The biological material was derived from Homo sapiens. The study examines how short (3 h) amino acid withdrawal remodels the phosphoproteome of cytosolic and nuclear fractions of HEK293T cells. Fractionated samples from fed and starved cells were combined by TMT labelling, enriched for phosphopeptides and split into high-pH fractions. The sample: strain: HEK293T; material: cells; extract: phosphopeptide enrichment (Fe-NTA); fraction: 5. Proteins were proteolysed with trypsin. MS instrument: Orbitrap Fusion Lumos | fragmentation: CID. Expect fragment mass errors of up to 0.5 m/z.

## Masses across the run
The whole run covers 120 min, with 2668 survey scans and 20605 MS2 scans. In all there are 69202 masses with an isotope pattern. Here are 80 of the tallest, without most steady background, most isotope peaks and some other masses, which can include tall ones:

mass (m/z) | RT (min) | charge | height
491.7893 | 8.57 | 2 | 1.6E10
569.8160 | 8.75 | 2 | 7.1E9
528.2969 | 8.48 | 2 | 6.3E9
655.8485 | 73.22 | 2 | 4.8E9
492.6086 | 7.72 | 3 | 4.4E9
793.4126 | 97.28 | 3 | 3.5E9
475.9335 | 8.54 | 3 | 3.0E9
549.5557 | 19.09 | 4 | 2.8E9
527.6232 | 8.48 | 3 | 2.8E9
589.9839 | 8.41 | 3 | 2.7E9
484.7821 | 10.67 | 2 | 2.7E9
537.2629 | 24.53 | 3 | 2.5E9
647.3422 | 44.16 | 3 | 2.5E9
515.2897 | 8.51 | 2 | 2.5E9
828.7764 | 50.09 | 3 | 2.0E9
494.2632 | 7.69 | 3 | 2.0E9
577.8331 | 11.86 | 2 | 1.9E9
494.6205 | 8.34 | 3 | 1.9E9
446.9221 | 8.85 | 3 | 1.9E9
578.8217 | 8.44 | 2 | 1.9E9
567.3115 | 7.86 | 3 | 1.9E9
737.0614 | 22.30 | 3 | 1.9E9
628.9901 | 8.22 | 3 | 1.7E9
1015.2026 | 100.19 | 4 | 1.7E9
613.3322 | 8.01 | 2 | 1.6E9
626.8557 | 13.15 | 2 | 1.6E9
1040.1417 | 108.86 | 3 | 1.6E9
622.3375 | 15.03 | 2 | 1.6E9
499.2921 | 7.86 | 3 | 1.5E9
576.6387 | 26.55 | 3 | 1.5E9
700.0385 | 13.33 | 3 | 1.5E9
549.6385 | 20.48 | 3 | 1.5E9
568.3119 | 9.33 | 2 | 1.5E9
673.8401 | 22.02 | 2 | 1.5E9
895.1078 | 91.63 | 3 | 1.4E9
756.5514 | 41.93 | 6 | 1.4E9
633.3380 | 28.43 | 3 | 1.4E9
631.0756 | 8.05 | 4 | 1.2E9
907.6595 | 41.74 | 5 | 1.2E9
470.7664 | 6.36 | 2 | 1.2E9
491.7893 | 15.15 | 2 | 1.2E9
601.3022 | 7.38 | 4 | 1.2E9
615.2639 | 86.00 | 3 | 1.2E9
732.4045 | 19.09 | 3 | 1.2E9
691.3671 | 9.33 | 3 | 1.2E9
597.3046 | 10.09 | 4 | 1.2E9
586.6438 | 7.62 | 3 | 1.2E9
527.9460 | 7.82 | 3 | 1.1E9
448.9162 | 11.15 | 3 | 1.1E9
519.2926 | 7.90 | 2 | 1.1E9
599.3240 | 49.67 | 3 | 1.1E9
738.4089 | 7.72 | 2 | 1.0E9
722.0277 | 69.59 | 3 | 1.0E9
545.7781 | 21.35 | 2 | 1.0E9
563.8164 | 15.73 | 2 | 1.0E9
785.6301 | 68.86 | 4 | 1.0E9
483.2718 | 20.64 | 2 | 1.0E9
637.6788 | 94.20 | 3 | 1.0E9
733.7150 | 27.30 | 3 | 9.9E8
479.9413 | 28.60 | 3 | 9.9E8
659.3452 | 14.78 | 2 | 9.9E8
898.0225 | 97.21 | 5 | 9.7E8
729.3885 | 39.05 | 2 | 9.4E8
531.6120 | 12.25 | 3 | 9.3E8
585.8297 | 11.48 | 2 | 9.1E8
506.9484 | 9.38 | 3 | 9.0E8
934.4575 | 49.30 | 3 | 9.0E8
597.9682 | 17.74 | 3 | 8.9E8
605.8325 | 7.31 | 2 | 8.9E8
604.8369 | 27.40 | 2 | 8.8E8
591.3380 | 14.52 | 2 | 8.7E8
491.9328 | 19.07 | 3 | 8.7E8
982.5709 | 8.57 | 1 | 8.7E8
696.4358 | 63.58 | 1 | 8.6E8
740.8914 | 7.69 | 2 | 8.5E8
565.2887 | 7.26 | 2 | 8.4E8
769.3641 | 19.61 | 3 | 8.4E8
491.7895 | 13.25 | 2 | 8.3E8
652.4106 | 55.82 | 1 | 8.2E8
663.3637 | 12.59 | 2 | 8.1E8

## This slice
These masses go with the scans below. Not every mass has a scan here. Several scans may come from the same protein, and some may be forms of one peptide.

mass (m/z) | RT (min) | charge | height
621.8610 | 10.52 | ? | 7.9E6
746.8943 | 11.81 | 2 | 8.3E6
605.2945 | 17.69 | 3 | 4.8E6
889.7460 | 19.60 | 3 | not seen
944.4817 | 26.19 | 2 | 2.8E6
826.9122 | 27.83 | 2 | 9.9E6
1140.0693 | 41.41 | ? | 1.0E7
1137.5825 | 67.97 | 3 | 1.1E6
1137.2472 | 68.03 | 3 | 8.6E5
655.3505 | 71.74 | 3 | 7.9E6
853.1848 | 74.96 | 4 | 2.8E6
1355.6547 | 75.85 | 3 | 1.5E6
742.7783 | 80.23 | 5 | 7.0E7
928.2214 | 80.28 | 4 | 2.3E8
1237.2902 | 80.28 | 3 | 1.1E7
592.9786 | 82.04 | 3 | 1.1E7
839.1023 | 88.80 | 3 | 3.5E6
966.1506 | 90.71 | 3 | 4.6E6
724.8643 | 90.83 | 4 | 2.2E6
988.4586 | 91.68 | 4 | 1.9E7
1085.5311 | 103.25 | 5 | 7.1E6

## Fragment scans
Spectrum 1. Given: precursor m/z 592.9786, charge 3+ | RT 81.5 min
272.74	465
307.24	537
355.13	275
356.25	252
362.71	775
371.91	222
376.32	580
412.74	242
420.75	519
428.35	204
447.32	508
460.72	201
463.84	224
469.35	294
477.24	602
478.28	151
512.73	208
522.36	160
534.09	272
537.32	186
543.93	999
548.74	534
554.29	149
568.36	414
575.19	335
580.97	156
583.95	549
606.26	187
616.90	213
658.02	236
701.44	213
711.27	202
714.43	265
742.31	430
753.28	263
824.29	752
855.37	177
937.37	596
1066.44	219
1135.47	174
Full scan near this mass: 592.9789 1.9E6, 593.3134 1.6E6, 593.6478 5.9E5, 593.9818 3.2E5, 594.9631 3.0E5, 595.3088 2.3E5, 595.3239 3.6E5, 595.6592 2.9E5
Peak annotations:
mz,ion
376.32,y1
272.74,y3++
711.27,y4
937.37,y6
469.35,y6++
420.75,b6++
1066.44,b8
534.09,b8++
701.44,b11++
307.24,y4-H3PO4++
512.73,y8-H3PO4++
1135.47,b9-H3PO4
568.36,b9-H3PO4++
Proposed peptide: [+229.1629]-TQPVQGEPS[+79.9663]APK[+229.1629] - outside chance / [+229.1629]-TQPVQGEPS[+79.9663]PAK[+229.1629] - outside chance
From: Neural cell adhesion molecule 1 (NCAM1, P13591), if the peptide is right

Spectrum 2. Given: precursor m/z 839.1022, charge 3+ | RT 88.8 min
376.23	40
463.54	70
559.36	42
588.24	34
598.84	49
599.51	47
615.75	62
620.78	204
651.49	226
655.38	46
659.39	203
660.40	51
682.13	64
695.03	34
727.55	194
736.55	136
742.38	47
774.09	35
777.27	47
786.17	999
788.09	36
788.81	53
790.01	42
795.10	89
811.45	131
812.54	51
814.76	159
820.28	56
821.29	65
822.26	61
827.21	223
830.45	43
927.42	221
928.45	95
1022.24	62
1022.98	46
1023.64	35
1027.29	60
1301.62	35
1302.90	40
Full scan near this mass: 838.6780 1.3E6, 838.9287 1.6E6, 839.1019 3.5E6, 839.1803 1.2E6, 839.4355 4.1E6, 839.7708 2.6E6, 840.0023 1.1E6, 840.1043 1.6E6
Peak annotations:
mz,ion
376.23,y1
659.39,y4
927.42,y6
821.29,y13++
615.75,b9++
1301.62,b10
651.49,b10++
695.03,b11++
795.10,b13++
742.38,y5-H3PO4
598.84,y9-H2O++
727.55,b5-H2O
736.55,b12-H2O++
786.17,b13-H2O++
660.40,y4 isotope
928.45,y6 isotope
Proposed peptide: [+229.1629]-IDLSSENELASTVST[+79.9663]PVSK[+229.1629] - favoured / [+229.1629]-IDLSSENELASTVS[+79.9663]TPVSK[+229.1629] - outside chance
From: Zinc finger homeobox protein 4 (ZFHX4, Q86UP3)

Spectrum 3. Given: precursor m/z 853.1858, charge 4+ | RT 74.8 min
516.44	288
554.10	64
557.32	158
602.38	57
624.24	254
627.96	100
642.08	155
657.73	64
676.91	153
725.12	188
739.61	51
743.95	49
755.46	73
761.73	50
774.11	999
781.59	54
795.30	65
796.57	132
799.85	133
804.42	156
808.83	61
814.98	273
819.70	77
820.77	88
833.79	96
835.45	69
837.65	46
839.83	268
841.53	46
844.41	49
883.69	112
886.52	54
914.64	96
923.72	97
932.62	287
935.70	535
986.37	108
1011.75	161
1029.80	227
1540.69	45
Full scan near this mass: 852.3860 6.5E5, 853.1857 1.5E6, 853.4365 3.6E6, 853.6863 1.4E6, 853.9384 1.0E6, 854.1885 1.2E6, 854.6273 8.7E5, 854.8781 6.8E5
Peak annotations:
mz,ion
602.38,y3
642.08,y7++
774.11,y9++
935.70,y12++
986.37,y13++
1029.80,y14++
739.61,y16+++
557.32,b4
796.57,b7
676.91,b13++
1540.69,b15
819.70,b16++
932.62,b18++
886.52,y12-H3PO4++
627.96,b13-H3PO4++
923.72,b18-H2O++
883.69,b18-H3PO4++ or b8
Proposed peptide: [+229.1629]-NAAAPAASS[+79.9663]GSGTSTPLIPS[+79.9663]PK[+229.1629]PEPEK[+229.1629] - uncertain / [+229.1629]-NAAAPAAS[+79.9663]SGSGTSTPLIPS[+79.9663]PK[+229.1629]PEPEK[+229.1629] - outside chance / [+229.1629]-NAAAPAASSGS[+79.9663]GTSTPLIPS[+79.9663]PK[+229.1629]PEPEK[+229.1629] - outside chance / [+229.1629]-NAAAPAASSGSGT[+79.9663]STPLIPS[+79.9663]PK[+229.1629]PEPEK[+229.1629] - outside chance
From: Zinc finger homeobox protein 4 (ZFHX4, Q86UP3)

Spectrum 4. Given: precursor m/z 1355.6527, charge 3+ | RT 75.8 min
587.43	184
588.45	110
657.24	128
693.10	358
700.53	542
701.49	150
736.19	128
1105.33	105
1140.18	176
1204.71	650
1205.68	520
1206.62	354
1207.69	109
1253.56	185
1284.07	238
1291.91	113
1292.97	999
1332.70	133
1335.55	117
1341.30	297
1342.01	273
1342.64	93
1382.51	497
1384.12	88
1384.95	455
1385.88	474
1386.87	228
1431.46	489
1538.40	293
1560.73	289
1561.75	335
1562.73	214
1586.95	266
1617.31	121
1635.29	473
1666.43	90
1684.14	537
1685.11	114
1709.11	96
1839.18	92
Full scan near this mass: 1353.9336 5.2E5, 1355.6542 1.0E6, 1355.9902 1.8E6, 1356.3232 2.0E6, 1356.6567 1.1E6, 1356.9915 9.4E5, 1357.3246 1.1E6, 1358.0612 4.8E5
Peak annotations:
mz,ion
1560.73,y15
1341.30,y24++
587.43,b1
700.53,b2
1384.95,b9
693.10,b9++
1105.33,b16++
1253.56,b18++
701.49,b2 isotope
1385.88,b9 isotope
1561.75,y15 isotope
Proposed peptide: [+229.1629]-K[+229.1629]LPPPPPQAPPEEENES[+79.9663]EPEEPSGVEGAAFQSR - probable
From: Lysine-specific histone demethylase 1A (KDM1A, O60341)

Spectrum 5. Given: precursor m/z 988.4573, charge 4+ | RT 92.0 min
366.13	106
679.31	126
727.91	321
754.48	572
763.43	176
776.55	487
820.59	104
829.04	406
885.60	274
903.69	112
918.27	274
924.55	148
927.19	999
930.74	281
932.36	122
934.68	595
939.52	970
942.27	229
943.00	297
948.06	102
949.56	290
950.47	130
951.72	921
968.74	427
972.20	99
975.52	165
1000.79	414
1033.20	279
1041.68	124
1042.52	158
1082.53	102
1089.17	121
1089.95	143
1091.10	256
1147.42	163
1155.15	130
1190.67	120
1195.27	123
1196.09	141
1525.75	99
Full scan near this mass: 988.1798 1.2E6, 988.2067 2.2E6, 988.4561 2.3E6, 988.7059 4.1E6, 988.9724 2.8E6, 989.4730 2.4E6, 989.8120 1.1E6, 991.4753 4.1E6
Peak annotations:
mz,ion
679.31,y13++
776.55,y15++
903.69,y17++
1000.79,y19++
1091.10,y20++
1525.75,b13
763.43,b13++
829.04,b14++
885.60,b15++
943.00,y18-H2O++
932.36,b7-H2O
975.52,b17-H3PO4++
727.91,y14++ or b12++
951.72,y19-H3PO4++ or y18++
1147.42,y21++ or b9-H2O
Proposed peptide: [+229.1629]-TLGSQSFNTSDSAMLT[+79.9663]PPSS[+79.9663]PPPPPPPGEEPATLR picked at isotope +1 - uncertain / [+229.1629]-TLGSQSFNTSDSAMLTPPSS[+79.9663]PPPPPPPGEEPAT[+79.9663]LR picked at isotope +1 - outside chance / [+229.1629]-TLGSQSFNTSDSAMLT[+79.9663]PPS[+79.9663]SPPPPPPPGEEPATLR picked at isotope +1 - outside chance / [+229.1629]-TLGSQSFNTSDSAMLTPPS[+79.9663]S[+79.9663]PPPPPPPGEEPATLR picked at isotope +1 - outside chance
From: [F-actin]-monooxygenase MICAL3 (MICAL3, Q7RTP6), if the peptide is right

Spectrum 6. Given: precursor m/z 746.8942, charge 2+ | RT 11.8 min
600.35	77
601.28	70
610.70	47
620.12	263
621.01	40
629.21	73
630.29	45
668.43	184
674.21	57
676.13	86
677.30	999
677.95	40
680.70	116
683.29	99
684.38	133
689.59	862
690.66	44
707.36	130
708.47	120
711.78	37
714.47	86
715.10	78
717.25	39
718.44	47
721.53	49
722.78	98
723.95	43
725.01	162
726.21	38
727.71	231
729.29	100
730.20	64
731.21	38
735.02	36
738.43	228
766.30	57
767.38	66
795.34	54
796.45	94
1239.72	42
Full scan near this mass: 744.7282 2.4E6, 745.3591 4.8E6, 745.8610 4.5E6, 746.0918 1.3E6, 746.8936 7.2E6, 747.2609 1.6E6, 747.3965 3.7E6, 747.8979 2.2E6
Peak annotations:
mz,ion
600.35,y6
767.38,y7
629.21,b4
766.30,y8-H3PO4
795.34,b6-H3PO4
Proposed peptide: [+229.1629]-SVGRPS[+79.9663]PLASGR - favoured / [+229.1629]-SVGRPSPLAS[+79.9663]GR - outside chance
From: USP6 N-terminal-like protein (USP6NL, Q92738)

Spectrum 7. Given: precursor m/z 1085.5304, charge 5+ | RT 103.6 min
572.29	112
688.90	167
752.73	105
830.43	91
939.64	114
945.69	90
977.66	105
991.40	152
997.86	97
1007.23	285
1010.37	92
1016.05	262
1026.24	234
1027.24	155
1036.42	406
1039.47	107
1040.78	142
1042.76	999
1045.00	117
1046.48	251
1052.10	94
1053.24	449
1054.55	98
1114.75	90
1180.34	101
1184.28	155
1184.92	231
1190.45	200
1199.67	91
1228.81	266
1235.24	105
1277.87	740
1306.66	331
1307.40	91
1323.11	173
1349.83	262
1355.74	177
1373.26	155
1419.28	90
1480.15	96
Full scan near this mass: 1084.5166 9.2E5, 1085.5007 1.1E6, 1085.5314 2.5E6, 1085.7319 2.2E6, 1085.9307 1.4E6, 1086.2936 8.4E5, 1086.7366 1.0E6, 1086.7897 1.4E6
Peak annotations: no ion series assigned
Proposed peptide: unassigned

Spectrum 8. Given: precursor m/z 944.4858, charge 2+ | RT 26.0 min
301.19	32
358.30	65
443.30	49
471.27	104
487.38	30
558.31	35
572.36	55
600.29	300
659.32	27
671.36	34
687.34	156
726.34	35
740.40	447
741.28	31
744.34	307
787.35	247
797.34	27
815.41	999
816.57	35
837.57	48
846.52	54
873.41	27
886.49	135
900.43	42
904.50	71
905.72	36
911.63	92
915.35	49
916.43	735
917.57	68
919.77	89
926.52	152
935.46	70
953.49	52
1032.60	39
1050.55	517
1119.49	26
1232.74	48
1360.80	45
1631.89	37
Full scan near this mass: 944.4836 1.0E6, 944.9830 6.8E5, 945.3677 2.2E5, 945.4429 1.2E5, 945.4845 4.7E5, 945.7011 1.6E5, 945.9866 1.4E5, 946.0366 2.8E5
Peak annotations:
mz,ion
926.52,y6
687.34,b4
815.41,b5
358.30,y1-H2O
671.36,y4-NH3
1232.74,y9-H3PO4
1360.80,y10-H3PO4
797.34,b5-H2O
659.32,a4
787.35,a5
935.46,precursor-H2O++
816.57,b5 isotope
Proposed peptide: [+229.1629]-TVQEQM[+15.9949]S[+79.9663]ALQAK[+229.1629] - favoured
From: Kinesin-like protein KIF15 (KIF15, Q9NS87), if the peptide is right

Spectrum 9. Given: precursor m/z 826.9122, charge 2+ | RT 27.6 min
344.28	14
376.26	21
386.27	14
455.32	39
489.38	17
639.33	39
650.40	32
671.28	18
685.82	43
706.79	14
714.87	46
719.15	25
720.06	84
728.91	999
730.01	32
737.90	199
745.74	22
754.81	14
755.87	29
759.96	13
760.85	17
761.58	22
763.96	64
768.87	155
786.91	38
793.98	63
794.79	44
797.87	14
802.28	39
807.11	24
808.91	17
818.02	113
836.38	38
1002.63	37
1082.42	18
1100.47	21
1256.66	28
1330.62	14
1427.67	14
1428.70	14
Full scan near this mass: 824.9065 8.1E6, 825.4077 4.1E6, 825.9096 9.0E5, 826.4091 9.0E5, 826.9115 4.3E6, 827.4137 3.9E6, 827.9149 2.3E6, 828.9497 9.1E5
Peak annotations:
mz,ion
376.26,y1
489.38,y2
836.38,y5
1100.47,y7
650.40,b3
639.33,b8++
1002.63,y7-H3PO4
455.32,b2-H3PO4
719.15,b4-H3PO4
818.02,precursor-H2O++
Proposed peptide: [+229.1629]-RS[+79.9663]PS[+79.9663]PYSLK[+229.1629] - favoured / [+229.1629]-RS[+79.9663]PSPYS[+79.9663]LK[+229.1629] - outside chance
From: Bromodomain and PHD finger-containing protein 3 (BRPF3, Q9ULD4)

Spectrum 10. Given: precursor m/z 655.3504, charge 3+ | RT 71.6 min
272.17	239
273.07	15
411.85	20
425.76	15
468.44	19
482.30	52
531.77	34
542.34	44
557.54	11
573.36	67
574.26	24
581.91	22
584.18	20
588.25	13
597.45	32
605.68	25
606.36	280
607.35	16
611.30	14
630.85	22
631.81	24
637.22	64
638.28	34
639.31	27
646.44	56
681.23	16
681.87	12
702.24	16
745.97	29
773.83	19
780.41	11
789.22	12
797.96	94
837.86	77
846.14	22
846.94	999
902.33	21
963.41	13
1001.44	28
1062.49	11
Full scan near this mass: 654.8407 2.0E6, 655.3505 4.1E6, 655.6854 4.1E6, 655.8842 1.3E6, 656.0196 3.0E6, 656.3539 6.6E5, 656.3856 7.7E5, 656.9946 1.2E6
Peak annotations:
mz,ion
272.17,y2
902.33,y8
1001.44,y9
482.30,b6++
1062.49,b7
531.77,b7++
631.81,b9++
745.97,b11++
846.94,b13++
542.34,b3-H3PO4
573.36,b8-H2O++
797.96,b13-H3PO4++
837.86,b13-H2O++
Proposed peptide: [+229.1629]-SRS[+79.9663]PLLVTVVESDPR - favoured / [+229.1629]-S[+79.9663]RSPLLVTVVESDPR - outside chance
From: Protein TASOR 2 (TASOR2, Q5VWN6)

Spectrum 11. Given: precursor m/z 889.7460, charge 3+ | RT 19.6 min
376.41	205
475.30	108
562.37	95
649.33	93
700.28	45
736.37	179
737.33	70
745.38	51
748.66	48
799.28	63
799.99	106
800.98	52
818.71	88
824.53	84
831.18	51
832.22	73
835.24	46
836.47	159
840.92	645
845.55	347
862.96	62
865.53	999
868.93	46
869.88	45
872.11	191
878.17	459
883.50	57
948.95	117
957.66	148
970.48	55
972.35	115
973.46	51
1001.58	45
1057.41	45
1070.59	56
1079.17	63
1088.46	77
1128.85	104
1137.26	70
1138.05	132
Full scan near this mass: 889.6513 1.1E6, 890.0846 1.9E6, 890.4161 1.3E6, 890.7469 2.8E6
Peak annotations:
mz,ion
376.41,y1
475.30,y2
562.37,y3
649.33,y4
736.37,y5
883.50,y6
970.48,y7
1057.41,y8
799.28,y13++
745.38,b5
865.53,y6-H2O
972.35,b8-H3PO4
700.28,b12-H3PO4++
737.33,y5 isotope
973.46,b8-H3PO4 isotope
Proposed peptide: [+229.1629]-QSDGQTGS[+79.9663]PQNSNSSFSSSVK[+229.1629] - uncertain / [+229.1629]-QSDGQTGSPQNS[+79.9663]NSSFSSSVK[+229.1629] - outside chance / [+229.1629]-QSDGQT[+79.9663]GSPQNSNSSFSSSVK[+229.1629] - outside chance / [+229.1629]-QSDGQTGSPQNSNS[+79.9663]SFSSSVK[+229.1629] - outside chance
From: Putative Polycomb group protein ASXL2 (ASXL2, Q76L83)

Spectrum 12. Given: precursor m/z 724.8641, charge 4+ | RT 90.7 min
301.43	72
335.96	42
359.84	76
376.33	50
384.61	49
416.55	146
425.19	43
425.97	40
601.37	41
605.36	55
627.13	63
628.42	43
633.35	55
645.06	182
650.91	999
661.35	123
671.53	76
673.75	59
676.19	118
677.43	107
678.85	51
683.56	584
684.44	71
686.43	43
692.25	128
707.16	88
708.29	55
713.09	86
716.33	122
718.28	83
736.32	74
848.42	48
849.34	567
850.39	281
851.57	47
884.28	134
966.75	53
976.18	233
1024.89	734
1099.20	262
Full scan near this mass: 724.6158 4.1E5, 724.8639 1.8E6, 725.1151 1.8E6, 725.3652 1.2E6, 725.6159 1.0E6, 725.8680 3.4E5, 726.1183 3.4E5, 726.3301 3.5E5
Peak annotations:
mz,ion
376.33,y1
601.37,y3
301.43,y3++
384.61,y4++
628.42,y9++
678.85,y10++
884.28,y14++
976.18,y16++
1024.89,y17++
736.32,b5
849.34,b6
335.96,y4-H3PO4++
718.28,b5-H2O or b12-H2O++
850.39,b6 isotope
Proposed peptide: [+229.1629]-QAGYSLPPSPLISTEDGGES[+79.9663]PQK[+229.1629] - probable
From: Zinc finger homeobox protein 4 (ZFHX4, Q86UP3)

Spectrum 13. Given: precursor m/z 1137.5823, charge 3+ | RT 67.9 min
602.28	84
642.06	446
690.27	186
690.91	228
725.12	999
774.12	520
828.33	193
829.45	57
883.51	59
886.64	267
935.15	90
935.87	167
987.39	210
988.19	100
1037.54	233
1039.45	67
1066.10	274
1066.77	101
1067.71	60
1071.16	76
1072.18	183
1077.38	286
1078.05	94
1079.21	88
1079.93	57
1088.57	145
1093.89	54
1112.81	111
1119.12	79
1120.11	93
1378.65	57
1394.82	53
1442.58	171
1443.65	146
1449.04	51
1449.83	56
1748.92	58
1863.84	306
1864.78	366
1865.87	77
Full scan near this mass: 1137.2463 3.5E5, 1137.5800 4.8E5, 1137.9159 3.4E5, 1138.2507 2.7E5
Peak annotations:
mz,ion
602.28,y3
828.33,y5
642.06,y7++
774.12,y9++
935.87,y12++
1120.11,y15++
1863.84,b18
1112.81,b21++
1071.16,y15-H3PO4++
1442.58,b15-H3PO4
725.12,b6 or y9-H3PO4++
829.45,y5 isotope
1443.65,b15-H3PO4 isotope
1864.78,b18 isotope
Proposed peptide: [+229.1629]-NAAAPAASSGSGTST[+79.9663]PLIPS[+79.9663]PK[+229.1629]PEPEK[+229.1629] picked at isotope +1 - uncertain / [+229.1629]-NAAAPAASSGSGTS[+79.9663]TPLIPS[+79.9663]PK[+229.1629]PEPEK[+229.1629] picked at isotope +1 - outside chance / [+229.1629]-NAAAPAASSGSGT[+79.9663]STPLIPS[+79.9663]PK[+229.1629]PEPEK[+229.1629] picked at isotope +1 - outside chance / [+229.1629]-NAAAPAASS[+79.9663]GSGTSTPLIPS[+79.9663]PK[+229.1629]PEPEK[+229.1629] picked at isotope +1 - outside chance
From: Zinc finger homeobox protein 4 (ZFHX4, Q86UP3), if the peptide is right

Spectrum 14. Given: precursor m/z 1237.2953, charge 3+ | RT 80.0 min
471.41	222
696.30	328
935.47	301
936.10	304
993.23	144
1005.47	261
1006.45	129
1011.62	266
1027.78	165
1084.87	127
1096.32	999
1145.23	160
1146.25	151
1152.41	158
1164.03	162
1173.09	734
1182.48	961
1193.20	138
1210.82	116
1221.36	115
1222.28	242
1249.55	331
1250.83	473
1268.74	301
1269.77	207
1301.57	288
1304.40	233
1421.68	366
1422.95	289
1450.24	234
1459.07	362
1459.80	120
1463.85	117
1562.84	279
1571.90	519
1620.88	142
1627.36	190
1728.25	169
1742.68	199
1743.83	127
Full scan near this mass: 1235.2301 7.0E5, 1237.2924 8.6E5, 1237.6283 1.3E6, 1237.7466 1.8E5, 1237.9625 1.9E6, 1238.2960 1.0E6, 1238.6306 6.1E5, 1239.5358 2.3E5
Peak annotations:
mz,ion
1011.62,y7
1268.74,y9
935.47,y12++
993.23,y13++
1145.23,y15++
1459.07,y21++
1571.90,y23++
696.30,b4
1005.47,b7
1249.55,b9
1421.68,b11
1164.03,b16++
1221.36,b17++
1027.78,y14-H3PO4++
1096.32,y15-H3PO4++
1222.28,y17-H2O++
1304.40,y19-H3PO4++
1450.24,y21-H2O++
1742.68,b14-H3PO4
1301.57,b19-H3PO4++
471.41,b2 or y2-H2O
1006.45,b7 isotope
1269.77,y9 isotope
1743.83,b14-H3PO4 isotope
Proposed peptide: [+229.1629]-IQPQPPDEDGDHS[+79.9663]DK[+229.1629]EDEQPQVVVLK[+229.1629] - probable
From: Uncharacterized protein KIAA1143 (KIAA1143, Q96AT1)

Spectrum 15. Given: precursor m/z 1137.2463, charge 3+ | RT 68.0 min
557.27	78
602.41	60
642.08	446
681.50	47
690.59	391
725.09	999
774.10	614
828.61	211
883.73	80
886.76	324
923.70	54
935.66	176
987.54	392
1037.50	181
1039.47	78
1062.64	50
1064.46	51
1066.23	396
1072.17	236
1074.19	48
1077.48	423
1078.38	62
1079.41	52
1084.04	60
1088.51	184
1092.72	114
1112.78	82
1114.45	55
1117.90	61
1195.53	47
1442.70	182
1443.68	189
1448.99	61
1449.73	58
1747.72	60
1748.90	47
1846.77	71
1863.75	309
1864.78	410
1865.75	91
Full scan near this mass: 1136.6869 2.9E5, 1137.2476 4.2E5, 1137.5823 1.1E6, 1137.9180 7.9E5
Peak annotations:
mz,ion
602.41,y3
828.61,y5
642.08,y7++
1449.73,y8
774.10,y9++
935.66,y12++
557.27,b4
1114.45,b11
1863.75,b18
1112.78,b21++
1442.70,b15-H3PO4
1846.77,b18-NH3
725.09,y9-H3PO4++ or b6
1864.78,b18 isotope
Proposed peptide: [+229.1629]-NAAAPAASSGSGTST[+79.9663]PLIPS[+79.9663]PK[+229.1629]PEPEK[+229.1629] - outside chance / [+229.1629]-NAAAPAASSGSGTS[+79.9663]TPLIPS[+79.9663]PK[+229.1629]PEPEK[+229.1629] - outside chance / [+229.1629]-NAAAPAAS[+79.9663]SGSGTSTPLIPS[+79.9663]PK[+229.1629]PEPEK[+229.1629] - outside chance / [+229.1629]-NAAAPAASS[+79.9663]GSGTSTPLIPS[+79.9663]PK[+229.1629]PEPEK[+229.1629] - outside chance
From: Zinc finger homeobox protein 4 (ZFHX4, Q86UP3), if the peptide is right

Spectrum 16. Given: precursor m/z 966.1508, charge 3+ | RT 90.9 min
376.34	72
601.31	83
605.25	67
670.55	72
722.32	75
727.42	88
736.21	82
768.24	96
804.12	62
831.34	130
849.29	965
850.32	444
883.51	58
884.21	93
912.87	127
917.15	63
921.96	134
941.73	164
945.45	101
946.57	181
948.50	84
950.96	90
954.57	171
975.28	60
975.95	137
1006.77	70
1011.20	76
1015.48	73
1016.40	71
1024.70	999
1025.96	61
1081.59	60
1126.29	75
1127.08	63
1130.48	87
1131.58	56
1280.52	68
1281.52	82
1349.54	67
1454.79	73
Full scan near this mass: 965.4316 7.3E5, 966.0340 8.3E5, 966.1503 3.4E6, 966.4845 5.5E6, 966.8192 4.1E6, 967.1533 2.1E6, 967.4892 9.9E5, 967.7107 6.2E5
The same neutral mass as scan 12, in a different charge state and at about the same time. Recurring here: that scan's b5, b6, y1, y3, y14++, y16++ and y17++.
Peak annotations:
mz,ion
376.34,y1
601.31,y3
768.24,y4
954.57,y6
1011.20,y7
1126.29,y8
722.32,y11++
884.21,y14++
975.95,y16++
1024.70,y17++
736.21,b5
849.29,b6
946.57,b7
1130.48,b9
727.42,b12++
975.28,y17-H3PO4++
831.34,b6-H2O
850.32,b6 isotope
1131.58,b9 isotope
Proposed peptide: [+229.1629]-QAGYSLPPSPLISTEDGGES[+79.9663]PQK[+229.1629] - secure
From: Zinc finger homeobox protein 4 (ZFHX4, Q86UP3)

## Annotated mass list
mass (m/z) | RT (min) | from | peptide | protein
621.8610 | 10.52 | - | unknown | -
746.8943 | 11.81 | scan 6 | [+229.1629]-SVGRPS[+79.9663]PLASGR (site uncertain) | USP6NL
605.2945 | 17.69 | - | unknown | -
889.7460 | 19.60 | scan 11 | [+229.1629]-QSDGQTGS[+79.9663]PQNSNSSFSSSVK[+229.1629] (site uncertain) | ASXL2
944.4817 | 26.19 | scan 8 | [+229.1629]-TVQEQM[+15.9949]S[+79.9663]ALQAK[+229.1629] (uncertain) | KIF15, if the peptide is right
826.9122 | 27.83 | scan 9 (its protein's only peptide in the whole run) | [+229.1629]-RS[+79.9663]PS[+79.9663]PYSLK[+229.1629] (site uncertain) | BRPF3 (rests on one peptide)
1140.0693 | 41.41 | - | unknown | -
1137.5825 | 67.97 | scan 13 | [+229.1629]-NAAAPAASSGSGTST[+79.9663]PLIPS[+79.9663]PK[+229.1629]PEPEK[+229.1629] picked at isotope +1 (only a guess) | ZFHX4, if the peptide is right
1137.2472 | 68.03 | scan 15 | [+229.1629]-NAAAPAASSGSGTST[+79.9663]PLIPS[+79.9663]PK[+229.1629]PEPEK[+229.1629] (only a guess) | ZFHX4, if the peptide is right
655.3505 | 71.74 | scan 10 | [+229.1629]-SRS[+79.9663]PLLVTVVESDPR (site uncertain) | TASOR2
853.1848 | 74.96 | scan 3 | [+229.1629]-NAAAPAASS[+79.9663]GSGTSTPLIPS[+79.9663]PK[+229.1629]PEPEK[+229.1629] (site uncertain) | ZFHX4
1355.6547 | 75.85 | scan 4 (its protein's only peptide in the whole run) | [+229.1629]-K[+229.1629]LPPPPPQAPPEEENES[+79.9663]EPEEPSGVEGAAFQSR | KDM1A (rests on one peptide)
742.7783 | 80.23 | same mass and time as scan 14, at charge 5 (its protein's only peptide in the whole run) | [+229.1629]-IQPQPPDEDGDHS[+79.9663]DK[+229.1629]EDEQPQVVVLK[+229.1629] | KIAA1143 (rests on one peptide)
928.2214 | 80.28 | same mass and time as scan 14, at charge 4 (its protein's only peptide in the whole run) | [+229.1629]-IQPQPPDEDGDHS[+79.9663]DK[+229.1629]EDEQPQVVVLK[+229.1629] | KIAA1143 (rests on one peptide)
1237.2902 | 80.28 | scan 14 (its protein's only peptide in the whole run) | [+229.1629]-IQPQPPDEDGDHS[+79.9663]DK[+229.1629]EDEQPQVVVLK[+229.1629] | KIAA1143 (rests on one peptide)
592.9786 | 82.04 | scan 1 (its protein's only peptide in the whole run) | [+229.1629]-TQPVQGEPS[+79.9663]APK[+229.1629] (only a guess) | NCAM1, if the peptide is right (rests on one peptide)
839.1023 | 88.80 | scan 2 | [+229.1629]-IDLSSENELASTVST[+79.9663]PVSK[+229.1629] (site uncertain) | ZFHX4
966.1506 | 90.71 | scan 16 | [+229.1629]-QAGYSLPPSPLISTEDGGES[+79.9663]PQK[+229.1629] | ZFHX4
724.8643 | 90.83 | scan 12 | [+229.1629]-QAGYSLPPSPLISTEDGGES[+79.9663]PQK[+229.1629] | ZFHX4
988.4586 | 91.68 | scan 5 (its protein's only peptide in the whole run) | [+229.1629]-TLGSQSFNTSDSAMLT[+79.9663]PPSS[+79.9663]PPPPPPPGEEPATLR picked at isotope +1 (only a guess) | MICAL3, if the peptide is right (rests on one peptide)
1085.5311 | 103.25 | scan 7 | unknown | -

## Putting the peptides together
- Scans 2, 3, 12 and 16: 3 peptides of Zinc finger homeobox protein 4 (ZFHX4, Q86UP3). These scans cover residues 2330-2356, 2659-2681 and 2695-2713 of its 3567 residues. Scans 13 and 15 may belong here too.